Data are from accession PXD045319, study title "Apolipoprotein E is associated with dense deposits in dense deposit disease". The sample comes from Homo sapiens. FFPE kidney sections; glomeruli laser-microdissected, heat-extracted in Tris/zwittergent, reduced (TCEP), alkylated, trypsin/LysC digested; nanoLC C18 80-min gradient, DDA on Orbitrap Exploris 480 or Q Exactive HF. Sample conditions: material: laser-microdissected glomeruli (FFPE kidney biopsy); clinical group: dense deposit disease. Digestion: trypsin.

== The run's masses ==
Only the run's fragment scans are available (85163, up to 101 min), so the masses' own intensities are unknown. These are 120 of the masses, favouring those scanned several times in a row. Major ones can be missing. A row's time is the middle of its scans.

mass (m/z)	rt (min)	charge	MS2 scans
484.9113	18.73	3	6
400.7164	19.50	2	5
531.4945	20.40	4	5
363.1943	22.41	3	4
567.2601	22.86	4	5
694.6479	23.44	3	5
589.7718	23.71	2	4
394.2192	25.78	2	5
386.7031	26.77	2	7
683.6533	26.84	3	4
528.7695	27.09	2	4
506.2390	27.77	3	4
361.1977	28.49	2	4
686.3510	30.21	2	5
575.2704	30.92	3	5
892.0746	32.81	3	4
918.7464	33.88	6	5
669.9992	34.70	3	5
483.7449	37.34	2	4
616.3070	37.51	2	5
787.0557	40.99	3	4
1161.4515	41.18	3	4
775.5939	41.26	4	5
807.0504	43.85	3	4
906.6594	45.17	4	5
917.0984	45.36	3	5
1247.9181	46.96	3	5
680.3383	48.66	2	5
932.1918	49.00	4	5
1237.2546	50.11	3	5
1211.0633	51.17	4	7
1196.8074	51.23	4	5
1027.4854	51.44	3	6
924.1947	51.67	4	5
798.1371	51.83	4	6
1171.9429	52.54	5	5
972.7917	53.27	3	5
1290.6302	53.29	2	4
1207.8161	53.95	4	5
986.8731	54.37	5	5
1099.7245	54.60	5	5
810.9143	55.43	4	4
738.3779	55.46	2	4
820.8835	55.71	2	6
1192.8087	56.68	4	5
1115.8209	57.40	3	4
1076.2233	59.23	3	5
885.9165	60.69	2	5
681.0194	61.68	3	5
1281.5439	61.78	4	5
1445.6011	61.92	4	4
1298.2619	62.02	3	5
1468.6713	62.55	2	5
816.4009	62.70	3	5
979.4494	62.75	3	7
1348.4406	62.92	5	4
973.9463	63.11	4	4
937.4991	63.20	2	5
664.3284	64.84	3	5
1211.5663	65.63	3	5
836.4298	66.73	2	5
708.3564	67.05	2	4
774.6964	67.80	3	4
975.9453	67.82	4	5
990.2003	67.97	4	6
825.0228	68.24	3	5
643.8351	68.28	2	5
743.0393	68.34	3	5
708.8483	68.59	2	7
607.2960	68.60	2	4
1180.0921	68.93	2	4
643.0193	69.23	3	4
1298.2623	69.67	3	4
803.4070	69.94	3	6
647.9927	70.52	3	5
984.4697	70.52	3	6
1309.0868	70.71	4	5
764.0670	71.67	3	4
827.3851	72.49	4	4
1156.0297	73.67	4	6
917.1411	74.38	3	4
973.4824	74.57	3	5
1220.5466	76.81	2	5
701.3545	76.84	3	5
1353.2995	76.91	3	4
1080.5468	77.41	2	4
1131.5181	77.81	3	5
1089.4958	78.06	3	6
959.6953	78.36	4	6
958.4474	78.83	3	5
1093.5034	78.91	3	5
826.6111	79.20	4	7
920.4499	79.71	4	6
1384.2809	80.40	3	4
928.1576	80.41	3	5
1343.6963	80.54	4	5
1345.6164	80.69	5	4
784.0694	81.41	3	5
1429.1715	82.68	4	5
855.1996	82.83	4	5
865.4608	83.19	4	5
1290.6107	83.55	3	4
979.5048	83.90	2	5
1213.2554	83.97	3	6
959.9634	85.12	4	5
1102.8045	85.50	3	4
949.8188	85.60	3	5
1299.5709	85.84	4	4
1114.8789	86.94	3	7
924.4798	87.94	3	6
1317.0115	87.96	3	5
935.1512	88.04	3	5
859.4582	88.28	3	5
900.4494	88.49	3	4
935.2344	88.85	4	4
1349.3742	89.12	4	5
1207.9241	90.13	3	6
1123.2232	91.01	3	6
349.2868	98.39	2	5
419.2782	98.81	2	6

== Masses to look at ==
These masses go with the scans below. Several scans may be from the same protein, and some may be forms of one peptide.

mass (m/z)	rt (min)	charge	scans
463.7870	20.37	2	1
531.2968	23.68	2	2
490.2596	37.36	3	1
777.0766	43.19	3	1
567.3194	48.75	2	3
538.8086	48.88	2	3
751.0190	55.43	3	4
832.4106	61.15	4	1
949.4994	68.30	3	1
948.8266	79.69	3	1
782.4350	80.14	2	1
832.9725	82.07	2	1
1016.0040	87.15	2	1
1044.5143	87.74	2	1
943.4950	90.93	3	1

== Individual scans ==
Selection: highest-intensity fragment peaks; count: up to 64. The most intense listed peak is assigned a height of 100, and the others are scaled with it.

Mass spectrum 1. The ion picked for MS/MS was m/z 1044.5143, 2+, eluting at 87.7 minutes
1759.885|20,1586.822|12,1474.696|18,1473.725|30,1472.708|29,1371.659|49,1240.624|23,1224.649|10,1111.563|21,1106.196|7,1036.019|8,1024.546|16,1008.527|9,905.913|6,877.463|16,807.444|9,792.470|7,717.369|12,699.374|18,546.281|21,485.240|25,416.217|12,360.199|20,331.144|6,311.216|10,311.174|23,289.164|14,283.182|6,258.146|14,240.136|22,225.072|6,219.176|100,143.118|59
Best match: [Carbamidomethyl]-LSASSLTMESFAFLWAGGR
Probability: 70%
Alternative assignments: none
Labelled peaks: {"143.12": "a1+", "240.14": "b2-H2O+", "258.15": "b2+", "289.16": "y3+", "311.17": "b3-H2O+", "360.20": "y4+", "416.22": "b4+", "485.24": "b5-H2O+", "546.28": "y5+", "699.37": "b7-H2O+", "717.37": "b7+", "877.46": "y8+", "1024.55": "y9+", "1036.02": "precursor-NH3++", "1111.56": "y10+", "1240.62": "y11+", "1371.66": "y12+", "1472.71": "y13+", "1759.89": "y16+"}

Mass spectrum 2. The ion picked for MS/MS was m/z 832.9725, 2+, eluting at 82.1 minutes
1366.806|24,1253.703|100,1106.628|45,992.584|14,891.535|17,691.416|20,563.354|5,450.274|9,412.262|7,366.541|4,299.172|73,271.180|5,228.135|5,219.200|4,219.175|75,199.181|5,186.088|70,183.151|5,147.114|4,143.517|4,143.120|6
Best match: ANIIFNTSLGAIFGVK
Probability: 99%
Alternative assignments: none
Labelled peaks: {"147.11": "y1+", "186.09": "b2+", "228.14": "NI internal", "271.18": "a3+", "299.17": "b3+", "412.26": "b4+", "450.27": "y4+", "563.35": "y5+", "691.42": "y7+", "891.54": "y9+", "992.58": "y10+", "1106.63": "y11+", "1253.70": "y12+", "1366.81": "y13+"}

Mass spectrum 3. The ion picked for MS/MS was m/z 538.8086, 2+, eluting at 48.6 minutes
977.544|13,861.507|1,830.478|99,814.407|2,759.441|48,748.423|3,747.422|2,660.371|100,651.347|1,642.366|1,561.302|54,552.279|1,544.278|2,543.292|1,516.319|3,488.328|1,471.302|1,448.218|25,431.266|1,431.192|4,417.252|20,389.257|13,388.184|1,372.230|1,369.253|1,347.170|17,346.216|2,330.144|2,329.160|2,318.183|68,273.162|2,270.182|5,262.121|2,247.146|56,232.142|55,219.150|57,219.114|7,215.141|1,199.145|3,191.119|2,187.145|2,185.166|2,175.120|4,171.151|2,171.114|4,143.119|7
Best match: VFAVVITDGR
Probability: 99%
Alternative assignments: none
Labelled peaks: {"143.12": "AV-CO internal", "171.11": "AV internal", "171.15": "VV-CO internal", "175.12": "y1+", "187.15": "IT-CO internal", "191.12": "FA-CO internal", "199.15": "VV internal", "215.14": "IT internal", "219.11": "FA internal", "219.15": "a2+", "232.14": "y2+", "247.15": "b2+", "270.18": "AVV internal", "318.18": "b3+", "329.16": "y3-H2O+", "330.14": "y3-NH3+", "347.17": "y3+", "389.26": "a4+", "417.25": "b4+", "431.19": "y4-NH3+", "448.22": "y4+", "488.33": "a5+", "516.32": "b5+", "543.29": "y5-H2O+", "544.28": "y5-NH3+", "561.30": "y5+", "642.37": "y6-H2O+", "660.37": "y6+", "759.44": "y7+", "830.48": "y8+", "977.54": "y9+"}

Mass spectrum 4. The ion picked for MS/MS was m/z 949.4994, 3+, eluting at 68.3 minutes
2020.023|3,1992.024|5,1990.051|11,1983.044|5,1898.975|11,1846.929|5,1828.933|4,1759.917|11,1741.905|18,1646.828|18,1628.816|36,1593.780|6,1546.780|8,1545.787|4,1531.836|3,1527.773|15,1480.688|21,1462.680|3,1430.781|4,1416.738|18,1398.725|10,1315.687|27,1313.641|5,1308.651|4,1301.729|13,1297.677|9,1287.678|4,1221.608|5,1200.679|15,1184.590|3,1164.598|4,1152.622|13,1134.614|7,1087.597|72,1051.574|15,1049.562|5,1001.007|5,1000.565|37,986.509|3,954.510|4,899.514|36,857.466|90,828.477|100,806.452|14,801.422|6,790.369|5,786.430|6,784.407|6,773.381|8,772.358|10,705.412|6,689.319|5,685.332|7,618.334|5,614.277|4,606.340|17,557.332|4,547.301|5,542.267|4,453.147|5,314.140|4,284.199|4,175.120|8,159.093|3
Best match: RPLGNFTAPPTYTETLSTAPLASWVR
Probability: 99%
Alternative assignments: none
Labelled peaks: {"159.09": "Imm-W", "175.12": "y1+", "547.30": "y4+", "618.33": "y5+", "689.32": "PPTYTE internal", "786.43": "b7+", "828.48": "y7+", "857.47": "b8+", "899.51": "y8+", "986.51": "y18-H2O++", "1000.57": "y9+", "1001.01": "b19-H2O++", "1051.57": "b10+", "1087.60": "y10+", "1134.61": "b11-H2O+", "1152.62": "b11+", "1200.68": "y11+", "1297.68": "b12-H2O+", "1301.73": "y12+", "1315.69": "b12+", "1398.73": "b13-H2O+", "1416.74": "b13+", "1430.78": "y13+", "1527.77": "b14-H2O+", "1545.79": "b14+", "1628.82": "b15-H2O+", "1646.83": "b15+", "1741.91": "b16-H2O+", "1759.92": "b16+", "1828.93": "b17-H2O+", "1846.93": "b17+", "1990.05": "y18+"}

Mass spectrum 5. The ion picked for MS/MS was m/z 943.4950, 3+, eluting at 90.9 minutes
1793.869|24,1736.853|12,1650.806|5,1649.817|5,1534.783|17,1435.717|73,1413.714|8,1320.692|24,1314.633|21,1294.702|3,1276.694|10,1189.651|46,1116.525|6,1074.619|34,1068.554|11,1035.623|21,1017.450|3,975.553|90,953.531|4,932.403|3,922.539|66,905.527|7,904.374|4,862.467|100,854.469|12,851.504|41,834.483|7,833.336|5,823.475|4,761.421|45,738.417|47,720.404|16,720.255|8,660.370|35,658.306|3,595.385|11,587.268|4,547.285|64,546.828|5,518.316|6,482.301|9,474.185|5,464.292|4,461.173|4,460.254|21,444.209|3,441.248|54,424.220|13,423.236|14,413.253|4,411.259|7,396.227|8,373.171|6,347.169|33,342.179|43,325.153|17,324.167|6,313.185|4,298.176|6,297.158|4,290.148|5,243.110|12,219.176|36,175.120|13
Best match: QNVVPTVLALGSDVDMDVLTTLSLGDR
Probability: 99%
Alternative assignments: none
Labelled peaks: {"175.12": "y1+", "243.11": "b2+", "290.15": "y2+", "298.18": "VPT internal", "324.17": "b3-H2O+", "325.15": "b3-NH3+", "342.18": "b3+", "347.17": "y3+", "373.17": "LGSD internal", "411.26": "PTVL internal", "413.25": "a4+", "423.24": "b4-H2O+", "424.22": "b4-NH3+", "441.25": "b4+", "460.25": "y4+", "461.17": "DVDM internal", "482.30": "PTVLA internal", "547.29": "y5+", "595.39": "PTVLAL internal", "660.37": "y6+", "720.40": "b7-H2O+", "738.42": "b7+", "761.42": "y7+", "834.48": "b8-NH3+", "851.50": "b8+", "862.47": "y8+", "922.54": "b9+", "975.55": "y9+", "1035.62": "b10+", "1074.62": "y10+", "1189.65": "y11+", "1276.69": "b13-H2O+", "1294.70": "b13+", "1320.69": "y12+", "1435.72": "y13+", "1534.78": "y14+", "1649.82": "y15+", "1736.85": "y16+", "1793.87": "y17+"}

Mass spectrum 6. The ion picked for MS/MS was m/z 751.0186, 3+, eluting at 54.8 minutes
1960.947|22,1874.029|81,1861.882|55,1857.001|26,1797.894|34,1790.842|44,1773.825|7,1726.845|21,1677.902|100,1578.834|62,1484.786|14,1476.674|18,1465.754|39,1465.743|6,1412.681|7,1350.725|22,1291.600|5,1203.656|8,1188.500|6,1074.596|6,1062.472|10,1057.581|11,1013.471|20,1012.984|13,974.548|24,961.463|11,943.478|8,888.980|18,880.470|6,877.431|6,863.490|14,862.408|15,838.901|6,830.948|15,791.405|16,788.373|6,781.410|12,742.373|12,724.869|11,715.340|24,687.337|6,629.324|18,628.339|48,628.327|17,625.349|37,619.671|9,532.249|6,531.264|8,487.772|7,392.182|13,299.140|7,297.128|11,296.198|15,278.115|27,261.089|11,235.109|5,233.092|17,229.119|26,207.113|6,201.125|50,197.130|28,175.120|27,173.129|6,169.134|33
Best match: [Carbamidomethyl]-YGGLHFSDQVEVFSPPGSDR
Probability: 35%
Alternative assignments: none
Labelled peaks: {"175.12": "y1+", "278.12": "b2+", "715.34": "y7+", "862.41": "y8+", "1062.47": "b9+"}

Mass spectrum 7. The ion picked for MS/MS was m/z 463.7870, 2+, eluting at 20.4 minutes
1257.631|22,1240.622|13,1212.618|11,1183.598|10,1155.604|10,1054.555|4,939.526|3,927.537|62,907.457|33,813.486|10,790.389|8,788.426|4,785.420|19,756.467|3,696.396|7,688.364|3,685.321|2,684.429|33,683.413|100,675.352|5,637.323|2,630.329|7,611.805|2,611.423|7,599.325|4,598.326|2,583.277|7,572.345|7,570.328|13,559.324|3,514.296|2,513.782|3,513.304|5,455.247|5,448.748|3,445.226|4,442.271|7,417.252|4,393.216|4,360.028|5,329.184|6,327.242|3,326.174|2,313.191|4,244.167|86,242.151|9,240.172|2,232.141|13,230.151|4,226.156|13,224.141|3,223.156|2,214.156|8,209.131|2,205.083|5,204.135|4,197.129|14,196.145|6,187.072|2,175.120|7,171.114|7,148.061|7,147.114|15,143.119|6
Best match: LGAIAK[Methyl]DPK
Probability: 75%
Alternative assignments: LGAIAKD[Methyl]PK, probability 10%
These differ only in where the modification sits.
Labelled peaks, taking the likeliest candidate: {"143.12": "a2+", "147.11": "y1+", "171.11": "b2+", "214.16": "a3+", "224.14": "b3-H2O+", "226.16": "y2-H2O+", "242.15": "b3+", "244.17": "y2+", "313.19": "GAIA internal", "327.24": "IAK[Methyl] internal", "329.18": "AK[Methyl]D internal", "442.27": "IAK[Methyl]D internal", "572.35": "y5+", "683.41": "b7+", "756.47": "y7+", "813.49": "y8+"}

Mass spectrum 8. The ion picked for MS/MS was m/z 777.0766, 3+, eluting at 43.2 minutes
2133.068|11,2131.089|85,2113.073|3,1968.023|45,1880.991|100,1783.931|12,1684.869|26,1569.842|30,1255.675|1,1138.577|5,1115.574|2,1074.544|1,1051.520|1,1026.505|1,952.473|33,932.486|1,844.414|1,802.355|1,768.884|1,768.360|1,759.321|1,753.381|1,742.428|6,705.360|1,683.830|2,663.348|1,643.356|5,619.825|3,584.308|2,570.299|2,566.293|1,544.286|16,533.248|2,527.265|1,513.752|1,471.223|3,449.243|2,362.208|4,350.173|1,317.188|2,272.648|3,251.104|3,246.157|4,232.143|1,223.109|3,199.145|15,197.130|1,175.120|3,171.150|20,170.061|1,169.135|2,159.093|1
Best match: VVYSPVDGTRPSESIVVPGNTR
Probability: 99%
Alternative assignments: none
Labelled peaks: {"169.14": "PV-CO internal", "171.15": "a2+", "175.12": "y1+", "197.13": "PV internal", "199.15": "b2+", "223.11": "YS-CO internal", "251.10": "YS internal", "272.65": "y5++", "350.17": "VYS internal", "362.21": "b3+", "449.24": "b4+", "527.27": "y5-NH3+", "544.29": "y5+", "619.83": "y12-NH3++", "643.36": "y6+", "742.43": "y7+", "932.49": "y18-NH3++", "1115.57": "y21++", "1255.68": "y12+", "1569.84": "y15+", "1684.87": "y16+", "1783.93": "y17+", "1880.99": "y18+", "1968.02": "y19+", "2113.07": "y20-H2O+", "2131.09": "y20+"}

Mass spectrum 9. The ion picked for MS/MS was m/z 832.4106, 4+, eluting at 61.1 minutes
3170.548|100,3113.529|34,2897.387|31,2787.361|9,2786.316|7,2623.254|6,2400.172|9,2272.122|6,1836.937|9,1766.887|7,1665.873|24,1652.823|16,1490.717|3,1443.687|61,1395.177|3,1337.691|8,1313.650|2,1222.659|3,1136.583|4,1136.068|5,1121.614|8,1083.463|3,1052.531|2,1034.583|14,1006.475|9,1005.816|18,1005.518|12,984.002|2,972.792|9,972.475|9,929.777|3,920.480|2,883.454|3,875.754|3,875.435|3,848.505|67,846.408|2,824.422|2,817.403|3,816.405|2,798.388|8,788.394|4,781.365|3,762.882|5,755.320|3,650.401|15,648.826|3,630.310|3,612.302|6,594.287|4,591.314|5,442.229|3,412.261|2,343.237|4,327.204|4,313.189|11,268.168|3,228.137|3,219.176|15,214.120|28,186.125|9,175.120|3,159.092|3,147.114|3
Best match: [Carbamidomethyl]-VGVVQYSHEGTFEAIQLDDERIDSLSSFK
Probability: 75%
Alternative assignments: none
Labelled peaks: {"147.11": "y1+", "186.13": "a2+", "214.12": "b2+", "228.14": "VQ internal", "313.19": "b3+", "327.20": "VVQ internal", "412.26": "b4+", "442.23": "EAIQ internal", "591.31": "y10++", "648.83": "y11++", "762.88": "y13++", "781.37": "b14++", "846.41": "y22+++", "875.44": "y23+++", "883.45": "y15++", "929.78": "y24+++", "972.48": "y25+++", "1034.58": "y9-H2O+", "1136.07": "y20++", "1490.72": "b13+", "1652.82": "y14+", "1836.94": "y16+", "2400.17": "y21+", "2787.36": "y24+", "2897.39": "y25-H2O+", "3113.53": "y27+", "3170.55": "y28+"}

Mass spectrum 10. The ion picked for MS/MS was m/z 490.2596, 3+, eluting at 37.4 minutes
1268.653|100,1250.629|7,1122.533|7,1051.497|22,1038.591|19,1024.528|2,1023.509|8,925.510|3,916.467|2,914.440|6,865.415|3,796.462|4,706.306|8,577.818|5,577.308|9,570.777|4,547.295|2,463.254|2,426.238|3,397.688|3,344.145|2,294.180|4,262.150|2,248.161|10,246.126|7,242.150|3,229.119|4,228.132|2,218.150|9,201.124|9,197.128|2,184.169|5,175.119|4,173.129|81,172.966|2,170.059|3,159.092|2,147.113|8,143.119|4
Best match: SIDDLEEK[Methyl]VAHAK
Probability: 70%
Alternative assignments: SIDDLEE[Methyl]KVAHAK, probability 15%
These differ only in where the modification sits.
Labelled peaks, taking the likeliest candidate: {"147.11": "y1+", "173.13": "a2+", "201.12": "b2+", "218.15": "y2+", "229.12": "ID internal", "344.15": "IDD internal", "426.24": "y4+", "463.25": "y8++", "577.31": "y10++", "796.46": "y7+", "925.51": "y8+", "1038.59": "y9+", "1250.63": "y11-H2O+", "1268.65": "y11+"}

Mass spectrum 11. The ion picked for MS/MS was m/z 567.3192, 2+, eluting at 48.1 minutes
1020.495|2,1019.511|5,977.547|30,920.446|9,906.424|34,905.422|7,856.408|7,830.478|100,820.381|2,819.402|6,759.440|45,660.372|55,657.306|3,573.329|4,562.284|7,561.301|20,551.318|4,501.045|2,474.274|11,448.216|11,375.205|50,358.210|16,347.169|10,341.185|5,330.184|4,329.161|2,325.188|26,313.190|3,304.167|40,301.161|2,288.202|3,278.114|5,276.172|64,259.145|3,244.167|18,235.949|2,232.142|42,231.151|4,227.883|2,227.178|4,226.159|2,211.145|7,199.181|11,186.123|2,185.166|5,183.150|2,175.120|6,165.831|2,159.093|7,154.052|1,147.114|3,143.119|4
Relative to scan 3, the neutral mass is about 57.02 Da heavier. Shared peaks include scan 3's y2+, y3+, y4+, y5+, y6+, y7+, y8+ and y9+. Shifted by that mass: that scan's b2+ to 304.17, b3+ to 375.21, b4+ to 474.27.
Best match: [Carbamidomethyl]-VFAVVITDGR
Probability: 85%
Alternative assignments: none
Labelled peaks: {"175.12": "y1+", "232.14": "y2+", "276.17": "a2+", "304.17": "b2+", "329.16": "y3-H2O+", "347.17": "y3+", "375.21": "b3+", "448.22": "y4+", "474.27": "b4+", "561.30": "y5+", "660.37": "y6+", "759.44": "y7+", "830.48": "y8+", "977.55": "y9+"}

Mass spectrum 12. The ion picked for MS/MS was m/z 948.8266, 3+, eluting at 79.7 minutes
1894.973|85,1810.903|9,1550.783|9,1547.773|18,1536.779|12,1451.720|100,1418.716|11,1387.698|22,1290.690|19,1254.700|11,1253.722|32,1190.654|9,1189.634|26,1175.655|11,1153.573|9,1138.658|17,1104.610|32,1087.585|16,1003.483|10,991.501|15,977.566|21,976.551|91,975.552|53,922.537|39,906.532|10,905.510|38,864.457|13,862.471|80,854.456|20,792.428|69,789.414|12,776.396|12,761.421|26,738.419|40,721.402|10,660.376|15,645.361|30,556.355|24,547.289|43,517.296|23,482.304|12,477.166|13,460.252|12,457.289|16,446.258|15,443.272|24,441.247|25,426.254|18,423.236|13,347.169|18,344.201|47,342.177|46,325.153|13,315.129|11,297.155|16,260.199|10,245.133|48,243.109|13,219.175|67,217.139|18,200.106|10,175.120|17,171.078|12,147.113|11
Compared with scan 5, this peptide measures about 15.99 Da heavier. The peaks in common include that scan's y3+, y4+, y5+, y6+, y7+, y8+, y9+ and y11+. Shifted by that mass: scan 5's y13+ to 1451.72, y14+ to 1550.78.
Best match: QNVVPTVLALGSDVDM[Oxidation]DVLTTLSLGDR
Probability: 99%
Alternative assignments: none
Labelled peaks: {"175.12": "y1+", "243.11": "b2+", "325.15": "b3-NH3+", "342.18": "b3+", "347.17": "y3+", "423.24": "b4-H2O+", "441.25": "b4+", "460.25": "y4+", "477.17": "DVDM[Oxidation] internal", "547.29": "y5+", "660.38": "y6+", "721.40": "b7-NH3+", "738.42": "b7+", "761.42": "y7+", "862.47": "y8+", "905.51": "b9-NH3+", "922.54": "b9+", "975.55": "y9+", "1189.63": "y11+", "1451.72": "y13+", "1550.78": "y14+"}
Looks chimeric with: MLVVLLQANRDPDAGIDEAQVEQDAQALFQAGELK (4+), giving y1+ 147.11, b2+ 245.13, y2+ 260.20, b3+ 344.20, b4+ 443.27, b5+ 556.36, y6+ 645.36, y7+ 792.43, y9+ 976.55, y10+ 1104.61, y11+ 1175.66, y14+ 1547.77

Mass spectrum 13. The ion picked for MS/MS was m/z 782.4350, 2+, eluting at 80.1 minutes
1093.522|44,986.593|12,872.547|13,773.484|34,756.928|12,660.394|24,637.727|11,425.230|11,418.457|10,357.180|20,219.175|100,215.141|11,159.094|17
Best match: LTTDFNVIVE[Methyl]ALSK
Probability: 25%
Alternative assignments: LTTDFNVIVEALSK[Methyl], probability 10%
These differ only in where the modification sits.
Labelled peaks, taking the likeliest candidate: {"215.14": "b2+", "660.39": "y6+", "773.48": "y7+", "872.55": "y8+", "986.59": "y9+"}

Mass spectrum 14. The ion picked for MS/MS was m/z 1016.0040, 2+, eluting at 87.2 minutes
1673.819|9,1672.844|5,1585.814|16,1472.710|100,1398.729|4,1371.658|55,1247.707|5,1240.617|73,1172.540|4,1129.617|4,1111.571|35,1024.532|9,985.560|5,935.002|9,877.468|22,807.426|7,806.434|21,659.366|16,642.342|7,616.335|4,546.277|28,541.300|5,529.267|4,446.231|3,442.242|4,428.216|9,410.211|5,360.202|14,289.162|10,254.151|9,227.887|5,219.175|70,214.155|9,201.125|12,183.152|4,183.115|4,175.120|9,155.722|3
Best match: LSASSLTMESFAFLWAGGR
Probability: 99%
Alternative assignments: none
Labelled peaks: {"175.12": "y1+", "183.12": "b2-H2O+", "201.13": "b2+", "254.15": "b3-H2O+", "289.16": "y3+", "360.20": "y4+", "428.22": "b5-H2O+", "446.23": "b5+", "541.30": "b6-H2O+", "546.28": "y5+", "642.34": "b7-H2O+", "659.37": "y6+", "806.43": "y7+", "877.47": "y8+", "1024.53": "y9+", "1111.57": "y10+", "1240.62": "y11+", "1371.66": "y12+", "1472.71": "y13+", "1585.81": "y14+", "1672.84": "y15+"}

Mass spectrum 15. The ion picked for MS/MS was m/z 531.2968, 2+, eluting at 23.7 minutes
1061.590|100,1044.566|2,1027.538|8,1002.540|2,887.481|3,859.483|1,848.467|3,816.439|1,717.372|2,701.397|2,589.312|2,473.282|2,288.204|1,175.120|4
Best match: [Carbamidomethyl]-RFVEQVAR
Probability: 35%
Alternative assignments: none
Labelled peaks: {"175.12": "y1+", "473.28": "y4+", "589.31": "b4+", "701.40": "y6+", "717.37": "b5+", "816.44": "b6+", "848.47": "y7+", "859.48": "a7+", "887.48": "b7+", "1061.59": "precursor+"}

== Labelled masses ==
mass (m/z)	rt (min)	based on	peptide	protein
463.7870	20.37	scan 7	LGAIAK[Methyl]DPK (site uncertain)	COL6A2
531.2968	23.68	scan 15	[Carbamidomethyl]-RFVEQVAR (only a guess)	COL6A2, if the peptide is right
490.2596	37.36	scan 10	SIDDLEEK[Methyl]VAHAK (site uncertain)	TPM1 (or a close relative)
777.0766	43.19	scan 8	VVYSPVDGTRPSESIVVPGNTR	COL12A1
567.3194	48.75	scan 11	[Carbamidomethyl]-VFAVVITDGR	COL6A2
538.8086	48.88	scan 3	VFAVVITDGR	COL6A2
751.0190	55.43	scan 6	[Carbamidomethyl]-YGGLHFSDQVEVFSPPGSDR (only a guess)	COL6A2, if the peptide is right
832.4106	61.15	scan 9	[Carbamidomethyl]-VGVVQYSHEGTFEAIQLDDERIDSLSSFK (uncertain)	COL6A2, if the peptide is right
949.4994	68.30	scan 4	RPLGNFTAPPTYTETLSTAPLASWVR	SYNPO (or a close relative)
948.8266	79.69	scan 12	QNVVPTVLALGSDVDM[Oxidation]DVLTTLSLGDR	COL6A2
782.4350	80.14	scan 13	LTTDFNVIVE[Methyl]ALSK (only a guess)	SSB, if the peptide is right
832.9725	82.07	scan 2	ANIIFNTSLGAIFGVK	SQOR
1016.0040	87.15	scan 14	LSASSLTMESFAFLWAGGR	HNRNPU
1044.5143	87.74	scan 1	[Carbamidomethyl]-LSASSLTMESFAFLWAGGR (uncertain)	HNRNPU, if the peptide is right
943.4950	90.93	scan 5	QNVVPTVLALGSDVDMDVLTTLSLGDR	COL6A2

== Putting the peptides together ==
- Scans 3, 5, 7, 11 and 12: 3 peptides of Collagen alpha-2(VI) chain (COL6A2, P12110). These scans cover residues 645-653, 725-734 and 967-993 of its 1019 residues. Scans 6, 9 and 15 may belong here too.